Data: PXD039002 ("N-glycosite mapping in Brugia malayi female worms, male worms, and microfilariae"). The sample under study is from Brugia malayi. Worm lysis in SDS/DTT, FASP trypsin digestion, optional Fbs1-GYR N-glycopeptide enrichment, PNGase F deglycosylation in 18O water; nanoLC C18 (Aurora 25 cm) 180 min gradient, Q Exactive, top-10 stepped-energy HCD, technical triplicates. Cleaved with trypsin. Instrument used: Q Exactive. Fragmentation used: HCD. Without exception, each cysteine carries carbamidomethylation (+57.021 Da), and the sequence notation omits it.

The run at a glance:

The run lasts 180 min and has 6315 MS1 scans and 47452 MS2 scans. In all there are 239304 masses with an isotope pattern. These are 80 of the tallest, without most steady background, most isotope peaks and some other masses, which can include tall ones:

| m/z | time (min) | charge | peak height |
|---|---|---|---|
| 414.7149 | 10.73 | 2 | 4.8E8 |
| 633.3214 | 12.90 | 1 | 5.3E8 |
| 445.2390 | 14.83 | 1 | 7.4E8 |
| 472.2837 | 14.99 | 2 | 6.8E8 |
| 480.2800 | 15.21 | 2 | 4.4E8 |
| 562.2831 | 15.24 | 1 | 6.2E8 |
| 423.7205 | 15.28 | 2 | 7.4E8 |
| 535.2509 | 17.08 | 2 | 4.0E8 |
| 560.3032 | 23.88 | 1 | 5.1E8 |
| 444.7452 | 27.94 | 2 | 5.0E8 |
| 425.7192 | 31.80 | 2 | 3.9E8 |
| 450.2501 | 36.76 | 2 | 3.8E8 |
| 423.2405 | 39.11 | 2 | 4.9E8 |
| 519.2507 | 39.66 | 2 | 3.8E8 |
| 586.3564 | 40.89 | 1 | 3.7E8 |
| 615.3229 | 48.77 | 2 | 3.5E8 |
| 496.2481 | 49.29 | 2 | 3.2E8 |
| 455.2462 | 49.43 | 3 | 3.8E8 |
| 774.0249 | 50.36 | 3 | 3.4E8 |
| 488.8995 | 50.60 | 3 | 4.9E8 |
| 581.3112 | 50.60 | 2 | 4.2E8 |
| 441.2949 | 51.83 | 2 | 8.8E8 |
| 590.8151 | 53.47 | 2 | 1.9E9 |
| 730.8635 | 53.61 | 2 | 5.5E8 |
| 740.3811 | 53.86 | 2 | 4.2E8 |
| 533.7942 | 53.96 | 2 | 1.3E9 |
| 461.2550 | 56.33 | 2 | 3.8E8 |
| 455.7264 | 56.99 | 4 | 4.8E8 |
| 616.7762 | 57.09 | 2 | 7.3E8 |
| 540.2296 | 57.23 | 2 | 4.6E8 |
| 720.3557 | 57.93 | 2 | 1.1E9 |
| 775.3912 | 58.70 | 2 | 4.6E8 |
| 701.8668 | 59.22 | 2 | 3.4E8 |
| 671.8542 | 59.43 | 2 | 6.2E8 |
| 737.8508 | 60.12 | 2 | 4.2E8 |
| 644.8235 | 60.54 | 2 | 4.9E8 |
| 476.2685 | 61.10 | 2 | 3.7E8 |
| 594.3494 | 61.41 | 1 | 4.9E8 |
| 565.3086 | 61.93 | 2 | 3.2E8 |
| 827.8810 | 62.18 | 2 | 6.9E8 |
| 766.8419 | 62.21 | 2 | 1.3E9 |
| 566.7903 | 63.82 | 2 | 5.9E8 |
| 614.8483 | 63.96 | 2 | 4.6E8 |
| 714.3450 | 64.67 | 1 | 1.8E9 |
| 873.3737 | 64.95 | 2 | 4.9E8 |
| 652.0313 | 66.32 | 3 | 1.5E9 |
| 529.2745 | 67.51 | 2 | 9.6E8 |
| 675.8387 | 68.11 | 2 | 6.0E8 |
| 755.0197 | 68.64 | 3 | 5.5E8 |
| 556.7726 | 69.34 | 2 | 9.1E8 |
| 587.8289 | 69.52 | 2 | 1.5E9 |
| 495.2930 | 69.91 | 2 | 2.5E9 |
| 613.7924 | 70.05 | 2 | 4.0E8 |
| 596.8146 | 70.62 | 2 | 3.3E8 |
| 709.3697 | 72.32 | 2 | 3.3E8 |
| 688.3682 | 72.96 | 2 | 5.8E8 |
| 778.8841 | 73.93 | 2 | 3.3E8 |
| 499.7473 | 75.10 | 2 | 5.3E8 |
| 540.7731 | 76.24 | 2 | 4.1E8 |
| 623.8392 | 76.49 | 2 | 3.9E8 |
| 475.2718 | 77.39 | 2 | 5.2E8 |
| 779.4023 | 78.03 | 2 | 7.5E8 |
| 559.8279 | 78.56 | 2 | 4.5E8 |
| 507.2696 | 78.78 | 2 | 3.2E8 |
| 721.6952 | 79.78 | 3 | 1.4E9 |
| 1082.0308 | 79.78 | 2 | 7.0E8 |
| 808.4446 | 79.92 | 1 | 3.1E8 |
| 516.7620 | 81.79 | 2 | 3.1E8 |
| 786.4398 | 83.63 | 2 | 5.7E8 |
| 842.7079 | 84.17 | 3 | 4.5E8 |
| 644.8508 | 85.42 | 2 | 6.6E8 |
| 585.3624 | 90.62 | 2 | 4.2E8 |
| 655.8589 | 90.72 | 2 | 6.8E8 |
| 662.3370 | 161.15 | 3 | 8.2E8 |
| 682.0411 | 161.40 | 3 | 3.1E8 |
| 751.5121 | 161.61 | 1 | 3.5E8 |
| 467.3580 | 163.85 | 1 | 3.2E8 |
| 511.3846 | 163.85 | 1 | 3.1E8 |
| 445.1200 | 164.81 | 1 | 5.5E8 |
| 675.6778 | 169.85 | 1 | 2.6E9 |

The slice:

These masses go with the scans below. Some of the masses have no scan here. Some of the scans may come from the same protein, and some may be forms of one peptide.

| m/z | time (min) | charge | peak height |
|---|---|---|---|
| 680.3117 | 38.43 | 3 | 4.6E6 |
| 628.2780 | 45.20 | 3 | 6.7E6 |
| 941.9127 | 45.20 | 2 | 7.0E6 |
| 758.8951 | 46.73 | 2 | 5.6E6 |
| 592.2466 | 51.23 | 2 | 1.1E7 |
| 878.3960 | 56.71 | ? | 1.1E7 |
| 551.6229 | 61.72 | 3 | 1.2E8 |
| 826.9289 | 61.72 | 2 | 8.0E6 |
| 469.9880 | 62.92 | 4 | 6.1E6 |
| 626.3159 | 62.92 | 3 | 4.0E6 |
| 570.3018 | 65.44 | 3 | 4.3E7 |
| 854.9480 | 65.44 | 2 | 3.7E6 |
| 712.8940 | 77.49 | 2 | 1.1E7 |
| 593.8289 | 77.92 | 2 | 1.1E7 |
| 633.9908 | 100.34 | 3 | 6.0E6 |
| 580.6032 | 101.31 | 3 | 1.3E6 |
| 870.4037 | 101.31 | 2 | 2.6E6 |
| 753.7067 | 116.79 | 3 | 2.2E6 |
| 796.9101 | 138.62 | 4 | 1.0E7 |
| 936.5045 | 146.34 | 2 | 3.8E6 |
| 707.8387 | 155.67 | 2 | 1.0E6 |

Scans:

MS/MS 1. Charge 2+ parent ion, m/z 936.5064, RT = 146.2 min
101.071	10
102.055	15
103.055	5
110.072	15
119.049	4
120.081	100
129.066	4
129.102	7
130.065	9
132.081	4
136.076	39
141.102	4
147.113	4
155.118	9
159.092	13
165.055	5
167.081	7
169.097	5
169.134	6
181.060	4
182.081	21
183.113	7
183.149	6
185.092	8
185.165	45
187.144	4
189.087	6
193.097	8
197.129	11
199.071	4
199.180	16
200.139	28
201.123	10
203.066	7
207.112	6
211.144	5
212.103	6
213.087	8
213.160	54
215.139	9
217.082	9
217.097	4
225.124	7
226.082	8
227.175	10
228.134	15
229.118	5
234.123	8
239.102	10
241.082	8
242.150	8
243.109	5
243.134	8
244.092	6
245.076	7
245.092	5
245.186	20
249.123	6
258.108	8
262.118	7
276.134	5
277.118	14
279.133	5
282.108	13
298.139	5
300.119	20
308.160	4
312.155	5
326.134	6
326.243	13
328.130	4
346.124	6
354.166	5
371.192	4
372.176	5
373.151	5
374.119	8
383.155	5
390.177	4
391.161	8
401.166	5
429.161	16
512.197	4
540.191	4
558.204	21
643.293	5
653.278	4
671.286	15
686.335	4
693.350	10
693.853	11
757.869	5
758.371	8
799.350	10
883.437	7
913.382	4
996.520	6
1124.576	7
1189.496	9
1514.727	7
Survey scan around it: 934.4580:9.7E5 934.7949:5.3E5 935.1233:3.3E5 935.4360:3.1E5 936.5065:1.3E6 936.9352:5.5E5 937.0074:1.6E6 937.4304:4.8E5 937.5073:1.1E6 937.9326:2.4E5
Matched peaks:
ion	m/z
y2	245.186
b2	213.160
b3	326.243
b8	883.437
b9	996.520
b10	1124.576
b13	1514.727
y2-H2O	227.175
a2	185.165
internal-PSD-H2O	282.108
internal-PSD	300.119
internal-EEL-H2O	354.166
internal-ELQ	371.192
internal-EEL	372.176
internal-NFE-H2O	373.151
internal-DEE	374.119
internal-QNF	390.177
internal-NFE	391.161
internal-PSDE	429.161
internal-PSDEE	558.204
internal-PSDEEL	671.286
immonium Q	101.071
immonium E	102.055
immonium F	120.081
Proposed sequence: IVLPSDEELQNFEIII
Confidence: 90%
Other candidates: none

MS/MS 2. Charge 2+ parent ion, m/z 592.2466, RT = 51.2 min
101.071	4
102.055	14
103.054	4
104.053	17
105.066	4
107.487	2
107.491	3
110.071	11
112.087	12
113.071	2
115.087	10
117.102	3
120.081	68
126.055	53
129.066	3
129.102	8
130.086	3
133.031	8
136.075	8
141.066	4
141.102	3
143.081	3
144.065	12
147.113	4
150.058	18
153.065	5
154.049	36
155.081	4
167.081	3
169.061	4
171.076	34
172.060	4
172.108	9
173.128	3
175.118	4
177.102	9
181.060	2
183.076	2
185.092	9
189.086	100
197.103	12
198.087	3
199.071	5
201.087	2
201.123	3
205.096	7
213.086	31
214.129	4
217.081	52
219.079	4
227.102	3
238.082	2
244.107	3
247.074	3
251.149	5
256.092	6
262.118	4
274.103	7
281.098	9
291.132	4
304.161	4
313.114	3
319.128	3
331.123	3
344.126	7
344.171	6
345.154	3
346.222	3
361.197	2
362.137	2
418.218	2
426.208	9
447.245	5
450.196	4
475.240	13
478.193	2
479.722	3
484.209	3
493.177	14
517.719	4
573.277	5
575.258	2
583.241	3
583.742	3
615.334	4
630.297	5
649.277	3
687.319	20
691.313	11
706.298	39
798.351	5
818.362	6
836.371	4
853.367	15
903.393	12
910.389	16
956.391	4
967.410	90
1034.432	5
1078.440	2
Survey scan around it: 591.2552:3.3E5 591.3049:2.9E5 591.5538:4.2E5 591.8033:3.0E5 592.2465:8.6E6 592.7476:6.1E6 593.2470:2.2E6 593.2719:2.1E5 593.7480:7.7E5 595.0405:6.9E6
Matched peaks:
ion	m/z
y1	150.058
y2	281.098
y4	493.177
y5	649.277
y6	706.298
y7	853.367
y8	910.389
y9	967.410
y9²⁺	484.209
b2	217.081
b3	274.103
b4	331.123
b5	478.193
b7	691.313
b9	903.393
b10	1034.432
b10²⁺	517.719
y10-H2O	1078.440
b2-H2O	199.071
b3-H2O	256.092
b4-H2O	313.114
a2	189.086
a5	450.196
p-H2O²⁺	583.241
internal-GF-CO	177.102
internal-PD-CO	185.092
internal-GF	205.096
internal-PD	213.086
internal-GR	214.129
internal-DM-CO	219.079
internal-DM	247.074
internal-GGF	262.118
internal-PDM	344.126
internal-FGR	361.197
internal-GFGR	418.218
internal-GRPD	426.208
immonium E	102.055
immonium M	104.053
immonium R-NH3	112.087
immonium F	120.081
p-H2O²⁺ isotope	583.742
Proposed sequence: SEGGFGRPDMM
Confidence: 99%
Other candidates: none

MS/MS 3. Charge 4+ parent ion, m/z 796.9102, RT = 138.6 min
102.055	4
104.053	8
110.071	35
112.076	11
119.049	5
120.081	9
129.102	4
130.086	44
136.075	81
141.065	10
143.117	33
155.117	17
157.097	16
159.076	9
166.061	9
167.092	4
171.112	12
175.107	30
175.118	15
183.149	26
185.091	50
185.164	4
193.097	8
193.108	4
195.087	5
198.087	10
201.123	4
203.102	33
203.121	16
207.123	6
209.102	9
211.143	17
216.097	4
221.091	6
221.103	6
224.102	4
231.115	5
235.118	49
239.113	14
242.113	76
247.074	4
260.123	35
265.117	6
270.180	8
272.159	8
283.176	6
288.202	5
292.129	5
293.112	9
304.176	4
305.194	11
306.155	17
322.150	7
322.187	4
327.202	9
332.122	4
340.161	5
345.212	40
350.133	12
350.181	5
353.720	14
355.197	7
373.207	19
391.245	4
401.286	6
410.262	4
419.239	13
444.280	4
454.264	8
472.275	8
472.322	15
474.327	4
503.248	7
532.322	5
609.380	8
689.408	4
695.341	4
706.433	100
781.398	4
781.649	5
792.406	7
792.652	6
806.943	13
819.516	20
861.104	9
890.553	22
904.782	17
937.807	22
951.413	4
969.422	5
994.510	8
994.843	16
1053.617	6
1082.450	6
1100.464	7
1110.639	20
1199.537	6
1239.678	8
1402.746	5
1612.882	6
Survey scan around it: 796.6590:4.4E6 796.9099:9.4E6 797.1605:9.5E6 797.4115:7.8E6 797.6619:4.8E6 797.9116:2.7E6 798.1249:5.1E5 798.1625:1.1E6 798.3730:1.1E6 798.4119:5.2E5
Matched peaks: none made
Proposed sequence: none found

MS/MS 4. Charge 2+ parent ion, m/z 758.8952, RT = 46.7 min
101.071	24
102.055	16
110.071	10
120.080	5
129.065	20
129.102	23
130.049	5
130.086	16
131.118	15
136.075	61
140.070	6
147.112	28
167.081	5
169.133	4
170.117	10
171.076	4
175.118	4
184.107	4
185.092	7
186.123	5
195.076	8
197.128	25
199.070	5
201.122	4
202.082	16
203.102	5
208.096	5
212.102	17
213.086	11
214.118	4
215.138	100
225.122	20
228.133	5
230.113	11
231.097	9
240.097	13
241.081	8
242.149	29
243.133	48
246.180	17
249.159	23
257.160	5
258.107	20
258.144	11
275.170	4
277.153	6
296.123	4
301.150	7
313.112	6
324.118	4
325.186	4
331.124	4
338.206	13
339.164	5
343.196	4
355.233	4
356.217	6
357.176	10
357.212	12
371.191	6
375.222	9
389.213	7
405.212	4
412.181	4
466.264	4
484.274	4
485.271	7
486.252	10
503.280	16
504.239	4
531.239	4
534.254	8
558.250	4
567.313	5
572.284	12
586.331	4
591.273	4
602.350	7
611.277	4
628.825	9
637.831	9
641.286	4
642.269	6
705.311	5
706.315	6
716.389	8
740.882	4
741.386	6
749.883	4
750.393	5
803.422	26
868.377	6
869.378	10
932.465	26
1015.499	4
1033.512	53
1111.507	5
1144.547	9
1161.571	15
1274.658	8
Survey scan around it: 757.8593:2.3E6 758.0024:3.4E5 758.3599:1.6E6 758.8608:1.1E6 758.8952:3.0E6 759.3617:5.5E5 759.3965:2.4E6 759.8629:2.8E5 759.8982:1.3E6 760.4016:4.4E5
Matched peaks:
ion	m/z
y1	147.112
y2	246.180
y3	375.222
y4	503.280
y5	602.350
y6	716.389
y7	803.422
y8	932.465
y9	1033.512
y10	1161.571
y11	1274.658
y11²⁺	637.831
b2	243.133
b3	356.217
b4	484.274
y1-H2O	129.102
y1-NH3	130.086
y3-H2O	357.212
y4-H2O	485.271
y4-NH3	486.252
y9-H2O	1015.499
y10-NH3	1144.547
y10-H2O²⁺	572.284
y11-H2O²⁺	628.825
b2-H2O	225.122
b3-H2O	338.206
b4-H2O	466.264
b5-H2O	567.313
a1	102.055
a2	215.138
p-H2O²⁺	749.883
internal-NV-CO	186.123
internal-SN	202.082
internal-TE-CO	203.102
internal-QT-H2O	212.102
internal-TE-H2O	213.086
internal-NV	214.118
internal-VQ	228.133
internal-QT	230.113
internal-TE	231.097
internal-QE-H2O	240.097
internal-LQ	242.149
internal-QE	258.107
internal-SNV	301.150
internal-ESN-H2O	313.112
internal-LQT-H2O	325.186
internal-ESN	331.124
internal-VQE-H2O	339.164
internal-LQT	343.196
internal-ILQ	355.233
internal-VQE	357.176
immonium Q	101.071
Proposed sequence: EILQTESNVQEVK
Confidence: 99%
Other candidates: none

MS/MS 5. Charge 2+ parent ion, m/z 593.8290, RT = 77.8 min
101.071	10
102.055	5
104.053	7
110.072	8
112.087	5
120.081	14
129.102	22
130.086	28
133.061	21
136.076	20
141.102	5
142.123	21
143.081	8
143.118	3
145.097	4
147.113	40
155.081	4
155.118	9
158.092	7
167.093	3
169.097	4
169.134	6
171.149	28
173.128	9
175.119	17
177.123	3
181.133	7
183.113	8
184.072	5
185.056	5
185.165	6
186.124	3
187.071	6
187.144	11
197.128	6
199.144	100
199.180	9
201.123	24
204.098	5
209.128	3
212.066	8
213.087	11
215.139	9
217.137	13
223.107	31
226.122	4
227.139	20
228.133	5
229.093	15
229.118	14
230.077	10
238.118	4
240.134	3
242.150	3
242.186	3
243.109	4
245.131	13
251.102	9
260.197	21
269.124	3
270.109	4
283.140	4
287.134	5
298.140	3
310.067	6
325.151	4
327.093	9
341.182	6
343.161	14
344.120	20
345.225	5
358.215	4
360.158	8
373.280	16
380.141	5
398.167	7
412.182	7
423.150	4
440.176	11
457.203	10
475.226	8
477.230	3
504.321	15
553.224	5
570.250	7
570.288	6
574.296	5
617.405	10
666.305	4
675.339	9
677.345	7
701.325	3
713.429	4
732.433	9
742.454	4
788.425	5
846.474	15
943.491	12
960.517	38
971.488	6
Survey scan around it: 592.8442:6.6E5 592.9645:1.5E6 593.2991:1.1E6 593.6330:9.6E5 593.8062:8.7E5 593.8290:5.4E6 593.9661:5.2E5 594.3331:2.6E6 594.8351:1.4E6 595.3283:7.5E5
Matched peaks: none made
Proposed sequence: no peptide assigned

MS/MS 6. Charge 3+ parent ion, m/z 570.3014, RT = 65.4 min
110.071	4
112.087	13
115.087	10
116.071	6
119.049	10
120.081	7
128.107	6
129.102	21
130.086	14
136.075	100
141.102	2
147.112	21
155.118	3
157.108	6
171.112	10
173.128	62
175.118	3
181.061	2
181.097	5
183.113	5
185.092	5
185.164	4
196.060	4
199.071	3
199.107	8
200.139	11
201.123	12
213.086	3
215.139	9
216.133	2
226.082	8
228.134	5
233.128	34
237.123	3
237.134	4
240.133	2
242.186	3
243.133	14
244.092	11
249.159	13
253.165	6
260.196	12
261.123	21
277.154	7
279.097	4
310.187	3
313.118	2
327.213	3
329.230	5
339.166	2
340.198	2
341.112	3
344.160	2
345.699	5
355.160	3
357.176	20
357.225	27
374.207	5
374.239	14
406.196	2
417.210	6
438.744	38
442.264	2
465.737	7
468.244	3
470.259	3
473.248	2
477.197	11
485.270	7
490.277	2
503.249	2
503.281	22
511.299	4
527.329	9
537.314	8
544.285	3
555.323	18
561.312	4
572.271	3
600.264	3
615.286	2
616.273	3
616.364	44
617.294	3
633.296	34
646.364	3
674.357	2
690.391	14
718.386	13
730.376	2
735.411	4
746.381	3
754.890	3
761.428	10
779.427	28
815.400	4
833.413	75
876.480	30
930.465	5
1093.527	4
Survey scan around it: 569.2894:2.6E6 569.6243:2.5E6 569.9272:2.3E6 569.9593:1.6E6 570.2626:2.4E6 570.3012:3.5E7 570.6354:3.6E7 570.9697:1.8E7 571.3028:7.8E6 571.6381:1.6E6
Matched peaks:
ion	m/z
y1	147.112
y2	260.196
y3	374.239
y4	503.281
y5	616.364
y6	779.427
y7	876.480
y7²⁺	438.744
y12²⁺	754.890
b2	201.123
b3	357.225
b5	555.323
b6	718.386
b7	833.413
b7²⁺	417.210
b8	930.465
b8²⁺	465.737
b9	1093.527
y1-H2O	129.102
y1-NH3	130.086
y2-H2O	242.186
y4-H2O	485.270
y12-NH3²⁺	746.381
b2-H2O	183.113
b3-NH3	340.198
b5-H2O	537.314
b7-H2O	815.400
a2	173.128
a3	329.230
a5	527.329
a6	690.391
internal-PT-CO	171.112
internal-PT-H2O	181.097
internal-DP-CO	185.092
internal-PT	199.107
internal-NL-CO	200.139
internal-DP	213.086
internal-LE-CO	215.139
internal-EN-H2O	226.082
internal-NL	228.134
internal-PY-CO	233.128
internal-LE	243.133
internal-EN	244.092
internal-YL-CO	249.159
internal-PY	261.123
internal-YL	277.154
internal-YD	279.097
internal-LEN-H2O	339.166
internal-LEN	357.176
internal-PYL	374.207
internal-YLE	406.196
internal-LENL	470.259
internal-PTYD	477.197
internal-PYLE	503.249
internal-PYLEN	617.294
internal-PYLENL	730.376
immonium R-NH3	112.087
immonium Y	136.075
Proposed sequence: SIRPTYDPYLENLK
Confidence: 99%
Other candidates: none

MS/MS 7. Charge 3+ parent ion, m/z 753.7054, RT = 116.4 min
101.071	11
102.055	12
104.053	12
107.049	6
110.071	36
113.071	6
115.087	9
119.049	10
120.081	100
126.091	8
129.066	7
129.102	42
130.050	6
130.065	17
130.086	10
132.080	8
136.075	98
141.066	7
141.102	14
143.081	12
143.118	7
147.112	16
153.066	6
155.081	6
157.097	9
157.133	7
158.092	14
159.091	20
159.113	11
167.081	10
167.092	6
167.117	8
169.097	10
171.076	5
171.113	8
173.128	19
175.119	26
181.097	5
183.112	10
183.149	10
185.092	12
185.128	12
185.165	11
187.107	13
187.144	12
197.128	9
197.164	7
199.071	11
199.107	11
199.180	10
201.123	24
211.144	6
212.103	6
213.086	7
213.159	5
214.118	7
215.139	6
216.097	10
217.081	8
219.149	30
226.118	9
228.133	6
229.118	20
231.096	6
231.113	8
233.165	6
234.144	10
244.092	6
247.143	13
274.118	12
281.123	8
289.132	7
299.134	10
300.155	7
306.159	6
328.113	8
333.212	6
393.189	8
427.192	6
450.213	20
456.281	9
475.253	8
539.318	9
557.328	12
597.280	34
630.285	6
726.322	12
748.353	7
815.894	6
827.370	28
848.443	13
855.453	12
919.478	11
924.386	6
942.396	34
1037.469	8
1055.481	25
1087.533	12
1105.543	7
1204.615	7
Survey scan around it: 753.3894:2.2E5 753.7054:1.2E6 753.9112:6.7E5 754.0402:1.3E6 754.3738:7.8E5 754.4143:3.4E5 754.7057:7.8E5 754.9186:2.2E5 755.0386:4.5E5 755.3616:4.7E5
Matched peaks:
ion	m/z
y1	175.119
y2	306.159
y3	393.189
y4	450.213
y5	597.280
y6	726.322
y7	827.370
y8	942.396
y9	1055.481
b4	456.281
b5	557.328
b8	855.453
b10	1105.543
b11	1204.615
y1-NH3	158.092
y2-NH3	289.132
y8-H2O	924.386
y9-H2O	1037.469
b5-H2O	539.318
b10-H2O	1087.533
internal-PSN-H2O	281.123
internal-PSN	299.134
immonium E	102.055
immonium M	104.053
immonium F	120.081
immonium Y	136.075
Proposed sequence: KIDVTPSNYSVLDTEFGSMR
Confidence: 99%
Other candidates: none

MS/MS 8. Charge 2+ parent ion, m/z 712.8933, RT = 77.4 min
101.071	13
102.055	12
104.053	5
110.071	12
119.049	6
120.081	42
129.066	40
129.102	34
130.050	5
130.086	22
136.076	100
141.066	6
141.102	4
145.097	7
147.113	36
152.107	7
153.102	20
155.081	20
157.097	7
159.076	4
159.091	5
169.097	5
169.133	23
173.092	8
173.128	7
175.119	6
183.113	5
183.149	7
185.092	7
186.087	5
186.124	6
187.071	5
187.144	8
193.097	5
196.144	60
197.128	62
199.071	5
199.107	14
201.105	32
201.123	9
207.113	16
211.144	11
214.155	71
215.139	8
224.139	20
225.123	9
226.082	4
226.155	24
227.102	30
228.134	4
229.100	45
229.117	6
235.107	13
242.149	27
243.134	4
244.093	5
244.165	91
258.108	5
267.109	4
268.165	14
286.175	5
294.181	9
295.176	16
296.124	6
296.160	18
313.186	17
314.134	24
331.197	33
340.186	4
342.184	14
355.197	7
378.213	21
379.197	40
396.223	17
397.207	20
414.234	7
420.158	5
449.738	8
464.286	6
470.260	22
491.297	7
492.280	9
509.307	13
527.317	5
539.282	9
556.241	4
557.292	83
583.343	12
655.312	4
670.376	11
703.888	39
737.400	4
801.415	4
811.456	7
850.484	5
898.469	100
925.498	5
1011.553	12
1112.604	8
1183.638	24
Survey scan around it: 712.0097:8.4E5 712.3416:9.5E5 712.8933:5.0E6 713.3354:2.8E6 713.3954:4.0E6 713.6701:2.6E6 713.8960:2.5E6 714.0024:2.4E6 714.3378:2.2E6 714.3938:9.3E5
Matched peaks: none made
Proposed sequence: no confident match

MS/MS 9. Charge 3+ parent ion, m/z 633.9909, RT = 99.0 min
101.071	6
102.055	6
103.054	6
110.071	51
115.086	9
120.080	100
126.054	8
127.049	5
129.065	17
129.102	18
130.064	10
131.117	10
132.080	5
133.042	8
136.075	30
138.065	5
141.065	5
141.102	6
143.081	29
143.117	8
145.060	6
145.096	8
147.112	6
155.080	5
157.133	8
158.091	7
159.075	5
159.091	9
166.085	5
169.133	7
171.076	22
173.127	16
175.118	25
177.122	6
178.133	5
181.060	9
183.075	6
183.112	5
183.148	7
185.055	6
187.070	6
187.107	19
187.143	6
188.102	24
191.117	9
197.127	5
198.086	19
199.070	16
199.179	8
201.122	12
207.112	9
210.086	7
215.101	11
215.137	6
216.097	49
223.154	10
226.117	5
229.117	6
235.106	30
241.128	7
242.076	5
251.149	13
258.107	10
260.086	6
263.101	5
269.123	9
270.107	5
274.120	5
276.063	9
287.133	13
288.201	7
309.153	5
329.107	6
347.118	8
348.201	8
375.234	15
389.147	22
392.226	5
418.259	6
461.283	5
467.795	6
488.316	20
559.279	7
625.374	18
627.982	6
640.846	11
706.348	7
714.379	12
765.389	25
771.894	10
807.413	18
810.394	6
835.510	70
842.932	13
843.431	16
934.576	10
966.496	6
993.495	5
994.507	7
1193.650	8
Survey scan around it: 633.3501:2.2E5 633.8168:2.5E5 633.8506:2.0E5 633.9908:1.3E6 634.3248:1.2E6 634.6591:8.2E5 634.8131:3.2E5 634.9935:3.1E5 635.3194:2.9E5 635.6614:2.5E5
Matched peaks: none made
Proposed sequence: unknown

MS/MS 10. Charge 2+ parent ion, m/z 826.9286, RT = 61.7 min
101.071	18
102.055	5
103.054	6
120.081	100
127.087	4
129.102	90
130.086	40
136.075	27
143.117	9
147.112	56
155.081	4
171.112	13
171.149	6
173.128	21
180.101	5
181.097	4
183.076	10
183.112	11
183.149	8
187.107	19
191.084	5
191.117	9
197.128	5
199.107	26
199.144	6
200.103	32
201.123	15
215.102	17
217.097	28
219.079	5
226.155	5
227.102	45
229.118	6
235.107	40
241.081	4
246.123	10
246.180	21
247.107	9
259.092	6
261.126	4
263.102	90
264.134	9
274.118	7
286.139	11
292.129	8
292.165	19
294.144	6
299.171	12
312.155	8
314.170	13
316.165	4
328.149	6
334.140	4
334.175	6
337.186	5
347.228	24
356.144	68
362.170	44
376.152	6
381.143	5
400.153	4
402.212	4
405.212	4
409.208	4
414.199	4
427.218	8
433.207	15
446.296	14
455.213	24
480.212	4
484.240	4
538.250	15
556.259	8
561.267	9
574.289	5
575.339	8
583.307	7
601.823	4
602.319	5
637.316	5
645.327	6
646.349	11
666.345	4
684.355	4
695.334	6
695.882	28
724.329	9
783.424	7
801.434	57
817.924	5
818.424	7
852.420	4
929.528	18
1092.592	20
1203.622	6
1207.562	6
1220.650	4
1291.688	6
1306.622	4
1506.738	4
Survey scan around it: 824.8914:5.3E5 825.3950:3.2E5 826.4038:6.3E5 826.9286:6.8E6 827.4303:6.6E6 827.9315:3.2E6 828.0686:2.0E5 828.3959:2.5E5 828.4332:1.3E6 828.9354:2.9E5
Matched peaks:
ion	m/z
y1	147.112
y2	246.180
y3	347.228
y4	446.296
y5	575.339
y7	801.434
y8	929.528
y9	1092.592
y10	1220.650
y11	1291.688
y11²⁺	646.349
y12²⁺	695.882
b2	263.102
b3	362.170
b4	433.207
b5	561.267
b6	724.329
b7	852.420
b10	1207.562
b11	1306.622
b13	1506.738
y1-H2O	129.102
y1-NH3	130.086
y7-H2O	783.424
y10-NH3	1203.622
y10-H2O²⁺	601.823
y10-NH3²⁺	602.319
b12-H2O²⁺	695.334
a2	235.107
a3	334.175
a4	405.212
p-H2O²⁺	817.924
internal-VA-CO	143.117
internal-VA	171.112
internal-VT-CO	173.128
internal-VT-H2O	183.112
internal-DV-CO	187.107
internal-PE-CO	199.107
internal-AQ	200.103
internal-VT	201.123
internal-DV	215.102
internal-KP	226.155
internal-PE	227.102
internal-EV	229.118
internal-EE-H2O	241.081
internal-EE	259.092
internal-QY-CO	264.134
internal-DVA	286.139
internal-QY	292.129
internal-YK	292.165
internal-VAQ	299.171
internal-PEE	356.144
internal-DVAQ	414.199
internal-PEEV	455.213
internal-KPEE	484.240
internal-PEEVT	556.259
immonium Q	101.071
immonium E	102.055
immonium F	120.081
immonium Y	136.075
p-H2O²⁺ isotope	818.424
Proposed sequence: FDVAQYKPEEVTVK
Confidence: 99%
Other candidates: none

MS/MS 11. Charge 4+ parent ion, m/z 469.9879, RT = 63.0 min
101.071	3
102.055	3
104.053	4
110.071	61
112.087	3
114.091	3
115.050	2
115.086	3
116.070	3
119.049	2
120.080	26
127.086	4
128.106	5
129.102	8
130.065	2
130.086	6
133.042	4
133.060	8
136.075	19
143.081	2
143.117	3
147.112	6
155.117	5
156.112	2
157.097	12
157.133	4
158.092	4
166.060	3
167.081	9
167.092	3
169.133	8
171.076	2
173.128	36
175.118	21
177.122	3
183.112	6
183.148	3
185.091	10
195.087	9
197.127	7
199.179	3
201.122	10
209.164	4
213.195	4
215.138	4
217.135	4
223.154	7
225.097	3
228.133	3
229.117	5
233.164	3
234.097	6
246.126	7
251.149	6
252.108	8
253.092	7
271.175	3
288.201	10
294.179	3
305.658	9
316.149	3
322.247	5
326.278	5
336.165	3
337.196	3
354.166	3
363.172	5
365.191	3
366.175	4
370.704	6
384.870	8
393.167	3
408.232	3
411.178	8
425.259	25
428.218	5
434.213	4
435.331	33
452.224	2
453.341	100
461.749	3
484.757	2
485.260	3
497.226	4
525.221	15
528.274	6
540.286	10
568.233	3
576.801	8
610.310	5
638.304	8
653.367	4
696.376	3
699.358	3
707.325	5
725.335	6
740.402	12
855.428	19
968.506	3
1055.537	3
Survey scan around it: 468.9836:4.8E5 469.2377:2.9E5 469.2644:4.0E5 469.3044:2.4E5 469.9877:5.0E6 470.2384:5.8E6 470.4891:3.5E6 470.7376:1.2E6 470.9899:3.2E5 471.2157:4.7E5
Matched peaks:
ion	m/z
y1	175.118
y2	288.201
y3	425.259
y4	540.286
y5	653.367
y6	740.402
y6²⁺	370.704
y7	855.428
y7²⁺	428.218
y8	968.506
y8²⁺	484.757
y9	1055.537
y9²⁺	528.274
y10²⁺	576.801
y10³⁺	384.870
b3	411.178
b5	525.221
b6	638.304
b7	725.335
b7²⁺	363.172
y1-NH3	158.092
y2-NH3	271.175
y3-NH3	408.232
b3-H2O	393.167
b7-H2O	707.325
b7-H2O²⁺	354.166
a1	133.042
a2	246.126
a5	497.226
a6	610.310
internal-GGL	228.133
internal-HGG	252.108
internal-SID	316.149
internal-LHGG	365.191
internal-LDH	366.175
immonium H	110.071
immonium R-NH3	112.087
y8²⁺ isotope	485.260
Proposed sequence: CLHGGLSPSIDSLDHIR
Confidence: 99%
Other candidates: none

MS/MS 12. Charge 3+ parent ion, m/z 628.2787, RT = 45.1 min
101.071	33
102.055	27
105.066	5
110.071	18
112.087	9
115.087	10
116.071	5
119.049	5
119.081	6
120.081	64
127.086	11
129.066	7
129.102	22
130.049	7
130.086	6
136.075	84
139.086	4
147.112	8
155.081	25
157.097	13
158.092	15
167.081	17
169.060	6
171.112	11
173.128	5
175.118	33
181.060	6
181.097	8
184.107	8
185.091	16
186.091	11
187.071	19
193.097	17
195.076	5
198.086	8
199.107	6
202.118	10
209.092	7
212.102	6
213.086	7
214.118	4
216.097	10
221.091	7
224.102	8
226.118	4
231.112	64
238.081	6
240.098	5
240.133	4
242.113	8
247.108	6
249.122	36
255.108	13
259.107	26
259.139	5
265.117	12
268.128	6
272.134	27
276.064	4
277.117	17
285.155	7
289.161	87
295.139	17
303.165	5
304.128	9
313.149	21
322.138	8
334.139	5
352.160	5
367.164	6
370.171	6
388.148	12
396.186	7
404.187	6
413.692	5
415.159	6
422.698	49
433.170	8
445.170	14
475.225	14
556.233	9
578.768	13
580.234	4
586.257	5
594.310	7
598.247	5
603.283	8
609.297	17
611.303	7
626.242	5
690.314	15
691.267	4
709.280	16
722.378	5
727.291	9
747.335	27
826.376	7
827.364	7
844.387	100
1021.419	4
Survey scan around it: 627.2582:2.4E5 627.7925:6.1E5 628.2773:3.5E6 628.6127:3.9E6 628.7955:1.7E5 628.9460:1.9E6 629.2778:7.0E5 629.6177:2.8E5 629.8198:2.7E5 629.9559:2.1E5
Matched peaks:
ion	m/z
y1	175.118
y2	289.161
y3	404.187
y4	475.225
y5	603.283
y6	690.314
y7	747.335
y8	844.387
y8²⁺	422.698
y11²⁺	578.768
b2	277.117
b5	626.242
b6	727.291
y1-NH3	158.092
y2-NH3	272.134
y5-NH3	586.257
y8-H2O	826.376
y8-NH3	827.364
y8-H2O²⁺	413.692
b2-H2O	259.107
b3-H2O	388.148
b4-H2O	445.170
b6-H2O	709.280
b9-H2O	1021.419
a1	102.055
a2	249.122
a5	598.247
internal-PG-CO	127.086
internal-PG	155.081
internal-PS-CO	157.097
internal-PS-H2O	167.081
internal-EG-H2O	169.060
internal-TP-CO	171.112
internal-TP-H2O	181.097
internal-PS	185.091
internal-EG	187.071
internal-GY-CO	193.097
internal-SQ-H2O	198.086
internal-TP	199.107
internal-SQ	216.097
internal-GY	221.091
internal-PGS-H2O	224.102
internal-QP	226.118
internal-PGS	242.113
internal-YT-H2O	247.108
internal-YT	265.117
internal-PSQ-H2O	295.139
internal-GYT-H2O	304.128
internal-PSQ	313.149
internal-GYT	322.138
internal-FEG	334.139
internal-SQPG	370.171
internal-PGSQAD	556.233
immonium Q	101.071
immonium R-NH3	112.087
immonium F	120.081
immonium Y	136.075
Proposed sequence: EFEGYTPSQPGSQADNR
Confidence: 99%
Other candidates: none

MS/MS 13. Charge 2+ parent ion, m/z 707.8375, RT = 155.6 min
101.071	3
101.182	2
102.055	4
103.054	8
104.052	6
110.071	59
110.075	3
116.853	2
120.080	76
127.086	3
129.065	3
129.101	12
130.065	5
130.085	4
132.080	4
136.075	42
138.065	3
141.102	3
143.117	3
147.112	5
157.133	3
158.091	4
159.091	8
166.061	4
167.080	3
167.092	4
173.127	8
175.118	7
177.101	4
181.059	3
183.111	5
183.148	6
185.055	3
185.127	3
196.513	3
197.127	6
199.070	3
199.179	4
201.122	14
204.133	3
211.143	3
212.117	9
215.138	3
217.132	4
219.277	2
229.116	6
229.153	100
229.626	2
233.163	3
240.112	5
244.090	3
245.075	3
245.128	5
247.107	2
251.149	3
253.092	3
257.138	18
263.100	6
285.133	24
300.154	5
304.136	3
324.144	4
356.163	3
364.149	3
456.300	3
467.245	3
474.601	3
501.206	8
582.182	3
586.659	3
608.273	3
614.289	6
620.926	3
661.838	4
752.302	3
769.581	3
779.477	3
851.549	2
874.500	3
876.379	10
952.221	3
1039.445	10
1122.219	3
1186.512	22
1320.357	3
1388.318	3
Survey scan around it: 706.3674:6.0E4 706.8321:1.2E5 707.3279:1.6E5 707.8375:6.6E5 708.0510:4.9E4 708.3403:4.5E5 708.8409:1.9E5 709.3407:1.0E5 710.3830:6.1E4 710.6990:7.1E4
Matched peaks:
ion	m/z
y2	229.153
b2	285.133
b4	501.206
b5	614.289
b7	876.379
b8	1039.445
b9	1186.512
y2-H2O	211.143
a2	257.138
internal-DL-CO	201.122
internal-FP-CO	217.132
internal-DL	229.116
internal-FP	245.128
internal-FD	263.100
internal-FTD	364.149
immonium H	110.071
immonium F	120.080
immonium Y	136.075
Proposed sequence: HFTDLFDYFPL
Confidence: 98%
Other candidates: none

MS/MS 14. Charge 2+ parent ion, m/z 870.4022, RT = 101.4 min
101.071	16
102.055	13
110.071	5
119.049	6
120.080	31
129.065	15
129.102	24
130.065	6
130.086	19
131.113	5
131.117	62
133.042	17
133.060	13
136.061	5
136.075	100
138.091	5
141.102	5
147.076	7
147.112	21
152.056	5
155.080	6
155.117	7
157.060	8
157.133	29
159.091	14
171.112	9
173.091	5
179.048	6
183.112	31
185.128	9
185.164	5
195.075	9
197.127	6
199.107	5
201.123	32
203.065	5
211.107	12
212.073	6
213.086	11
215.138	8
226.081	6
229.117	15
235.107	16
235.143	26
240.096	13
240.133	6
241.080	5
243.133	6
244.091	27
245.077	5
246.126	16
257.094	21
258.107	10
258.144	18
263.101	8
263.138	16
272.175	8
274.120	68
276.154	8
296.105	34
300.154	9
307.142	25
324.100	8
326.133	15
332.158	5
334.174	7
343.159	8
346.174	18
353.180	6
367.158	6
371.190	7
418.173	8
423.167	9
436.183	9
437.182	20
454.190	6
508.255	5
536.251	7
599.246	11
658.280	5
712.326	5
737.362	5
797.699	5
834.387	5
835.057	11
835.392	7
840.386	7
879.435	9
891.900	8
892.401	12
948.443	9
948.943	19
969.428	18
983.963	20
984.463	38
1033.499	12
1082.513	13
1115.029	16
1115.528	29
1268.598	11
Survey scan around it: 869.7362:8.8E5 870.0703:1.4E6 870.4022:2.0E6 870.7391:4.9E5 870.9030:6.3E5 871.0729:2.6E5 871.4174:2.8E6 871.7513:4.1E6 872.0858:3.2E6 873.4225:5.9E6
Matched peaks:
ion	m/z
y1	147.112
y2	307.142
y3	436.183
y4	599.246
y5	712.326
y6	840.386
y7	969.428
y8	1082.513
y9	1268.598
b2	229.117
b5	658.280
y1-H2O	129.102
y1-NH3	130.086
y3-H2O	418.173
b2-H2O	211.107
b3-H2O	326.133
b4-H2O	454.190
a1	102.055
a2	201.123
internal-VDQ	343.159
internal-IEQ-H2O	353.180
internal-IEQ	371.190
immonium Q	101.071
immonium C(cam)	133.042
immonium Y	136.075
immonium W	159.091
Proposed sequence: EVDQWIEQLYECK
Confidence: 99%
Other candidates: none

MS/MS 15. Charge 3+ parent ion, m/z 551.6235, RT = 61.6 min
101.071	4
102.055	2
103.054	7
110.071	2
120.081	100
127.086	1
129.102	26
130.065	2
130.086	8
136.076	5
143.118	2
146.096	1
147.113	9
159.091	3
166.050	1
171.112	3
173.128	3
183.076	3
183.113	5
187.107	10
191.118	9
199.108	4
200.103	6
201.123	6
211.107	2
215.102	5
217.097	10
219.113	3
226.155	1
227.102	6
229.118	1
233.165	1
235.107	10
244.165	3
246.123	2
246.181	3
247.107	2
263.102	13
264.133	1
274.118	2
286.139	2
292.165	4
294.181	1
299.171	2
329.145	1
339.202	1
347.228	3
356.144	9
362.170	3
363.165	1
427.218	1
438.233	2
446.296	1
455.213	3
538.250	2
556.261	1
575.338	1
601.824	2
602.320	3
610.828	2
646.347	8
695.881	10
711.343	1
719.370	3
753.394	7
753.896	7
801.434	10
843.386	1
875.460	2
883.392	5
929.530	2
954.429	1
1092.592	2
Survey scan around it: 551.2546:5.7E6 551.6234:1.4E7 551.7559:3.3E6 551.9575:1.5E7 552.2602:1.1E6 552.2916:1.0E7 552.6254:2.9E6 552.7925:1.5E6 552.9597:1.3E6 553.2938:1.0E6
Same neutral mass as scan 10, at another charge and at about the same time. The peaks in common include scan 10's y3, y4, y5, y7, y8, y9, y11²⁺ and y12²⁺.
Matched peaks:
ion	m/z
y1	147.113
y2	246.181
y3	347.228
y4	446.296
y5	575.338
y7	801.434
y8	929.530
y9	1092.592
y10²⁺	610.828
y11²⁺	646.347
y12²⁺	695.881
y13²⁺	753.394
b2	263.102
b3	362.170
y1-H2O	129.102
y1-NH3	130.086
y10-H2O²⁺	601.824
y10-NH3²⁺	602.320
a2	235.107
internal-VA-CO	143.118
internal-VA	171.112
internal-VT-CO	173.128
internal-VT-H2O	183.113
internal-DV-CO	187.107
internal-PE-CO	199.108
internal-AQ	200.103
internal-VT	201.123
internal-EV-H2O	211.107
internal-DV	215.102
internal-KP	226.155
internal-PE	227.102
internal-EV	229.118
internal-DVA	286.139
internal-YK	292.165
internal-VAQ	299.171
internal-PEE	356.144
internal-AQY	363.165
internal-PEEV	455.213
internal-PEEVT	556.261
immonium Q	101.071
immonium E	102.055
immonium F	120.081
immonium Y	136.076
y13²⁺ isotope	753.896
Proposed sequence: FDVAQYKPEEVTVK
Confidence: 99%
Other candidates: none

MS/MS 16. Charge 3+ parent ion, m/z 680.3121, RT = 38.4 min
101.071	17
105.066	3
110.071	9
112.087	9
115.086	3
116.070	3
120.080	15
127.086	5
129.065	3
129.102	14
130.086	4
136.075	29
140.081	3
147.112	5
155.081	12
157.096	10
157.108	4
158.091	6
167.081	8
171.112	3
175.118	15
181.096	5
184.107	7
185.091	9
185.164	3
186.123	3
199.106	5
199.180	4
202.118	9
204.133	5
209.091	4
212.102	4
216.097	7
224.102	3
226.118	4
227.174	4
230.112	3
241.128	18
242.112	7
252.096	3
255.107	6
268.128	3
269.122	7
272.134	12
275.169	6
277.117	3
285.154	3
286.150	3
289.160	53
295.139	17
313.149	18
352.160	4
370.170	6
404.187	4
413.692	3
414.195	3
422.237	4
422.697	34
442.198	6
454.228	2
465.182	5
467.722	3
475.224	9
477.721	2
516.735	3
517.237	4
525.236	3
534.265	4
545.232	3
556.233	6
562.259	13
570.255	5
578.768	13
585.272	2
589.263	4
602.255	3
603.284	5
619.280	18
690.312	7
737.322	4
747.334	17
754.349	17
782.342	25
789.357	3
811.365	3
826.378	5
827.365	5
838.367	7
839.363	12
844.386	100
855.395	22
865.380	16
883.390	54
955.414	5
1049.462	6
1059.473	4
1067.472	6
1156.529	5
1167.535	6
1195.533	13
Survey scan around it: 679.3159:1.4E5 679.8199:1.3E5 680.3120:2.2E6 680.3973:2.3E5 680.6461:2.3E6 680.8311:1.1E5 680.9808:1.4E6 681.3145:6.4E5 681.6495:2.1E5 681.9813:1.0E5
Against scan 12, this peptide measures about 156.10 Da heavier. Shared peaks include scan 12's y3, y4, y5, y6, y7, y8, y8²⁺ and y11²⁺. Shifted by that mass: that scan's b5 to 782.342 (b6 here), b6 to 883.390 (b7 here).
Matched peaks:
ion	m/z
y1	175.118
y2	289.160
y3	404.187
y4	475.224
y5	603.284
y6	690.312
y7	747.334
y8	844.386
y8²⁺	422.697
y10	1059.473
y11	1156.529
y11²⁺	578.768
b2	286.150
b4	562.259
b5	619.280
b6	782.342
b7	883.390
b7²⁺	442.198
b9	1067.472
b10	1195.533
y1-H2O	157.108
y1-NH3	158.091
y2-NH3	272.134
y5-H2O	585.272
y8-H2O	826.378
y8-NH3	827.365
y8-H2O²⁺	413.692
y9-NH3	955.414
y9-H2O²⁺	477.721
y11-NH3²⁺	570.255
b2-NH3	269.122
b4-NH3	545.232
b5-NH3	602.255
b7-H2O	865.380
b9-H2O	1049.462
b9-H2O²⁺	525.236
b10-H2O²⁺	589.263
a4	534.265
a6	754.349
a7	855.395
a10	1167.535
internal-PG-CO	127.086
internal-PG	155.081
internal-PS-CO	157.096
internal-PS-H2O	167.081
internal-TP-CO	171.112
internal-TP-H2O	181.096
internal-PS	185.091
internal-TP	199.106
internal-SQ	216.097
internal-PGS-H2O	224.102
internal-QP	226.118
internal-PGS	242.112
internal-EF	277.117
internal-PSQ-H2O	295.139
internal-PSQ	313.149
internal-SQPG	370.170
internal-TPSQ	414.195
internal-PGSQAD	556.233
immonium Q	101.071
immonium R-NH3	112.087
immonium F	120.080
immonium Y	136.075
Proposed sequence: REFEGYTPSQPGSQADNR
Confidence: 99%
Other candidates: none

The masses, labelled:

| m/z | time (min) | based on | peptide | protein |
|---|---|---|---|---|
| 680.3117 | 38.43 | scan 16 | REFEGYTPSQPGSQADNR | Bma-hsp-25 |
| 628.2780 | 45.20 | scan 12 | EFEGYTPSQPGSQADNR | Bma-hsp-25 |
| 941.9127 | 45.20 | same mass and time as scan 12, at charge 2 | EFEGYTPSQPGSQADNR | Bma-hsp-25 |
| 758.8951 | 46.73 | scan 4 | EILQTESNVQEVK | a variant or close relative of bma-let-92.2 |
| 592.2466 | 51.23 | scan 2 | SEGGFGRPDMM | Bma-hsp-25 |
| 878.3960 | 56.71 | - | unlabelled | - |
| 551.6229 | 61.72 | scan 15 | FDVAQYKPEEVTVK | Bma-hsp-25 |
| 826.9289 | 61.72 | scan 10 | FDVAQYKPEEVTVK | Bma-hsp-25 |
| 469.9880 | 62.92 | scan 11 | CLHGGLSPSIDSLDHIR | bma-let-92.2 |
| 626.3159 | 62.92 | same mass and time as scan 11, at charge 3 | CLHGGLSPSIDSLDHIR | bma-let-92.2 |
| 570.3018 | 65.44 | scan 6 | SIRPTYDPYLENLK | Bma-hsp-25 |
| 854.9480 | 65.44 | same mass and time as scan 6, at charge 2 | SIRPTYDPYLENLK | Bma-hsp-25 |
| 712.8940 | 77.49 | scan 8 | unlabelled | - |
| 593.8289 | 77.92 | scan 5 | unlabelled | - |
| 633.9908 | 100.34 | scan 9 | unlabelled | - |
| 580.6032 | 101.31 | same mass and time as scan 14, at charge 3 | EVDQWIEQLYECK | bma-let-92.2 |
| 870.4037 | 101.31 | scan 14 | EVDQWIEQLYECK | bma-let-92.2 |
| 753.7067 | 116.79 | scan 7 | KIDVTPSNYSVLDTEFGSMR | Bma-hsp-25 |
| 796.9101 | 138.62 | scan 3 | unlabelled | - |
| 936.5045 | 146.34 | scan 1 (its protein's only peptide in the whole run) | IVLPSDEELQNFEIII | NADH dehydrogenase [ubiquinone] 1 beta subcomplex subunit 11, mitochondrial (A0A0K0JCW4) (rests on one peptide) |
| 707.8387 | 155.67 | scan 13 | HFTDLFDYFPL | bma-let-92.2 |

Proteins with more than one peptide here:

- Scans 2, 6, 7, 10, 12, 15 and 16: 6 peptides of BMA-HSP-25, isoform c (Bma-hsp-25, A0A4E9ERK7). These scans cover residues 6-25, 44-61, 92-116 and 133-146 of its 209 residues.
- Scans 4, 11, 13 and 14: 4 peptides of Serine/threonine-protein phosphatase (bma-let-92.2, A0A0H5SJL1) or of its close relatives.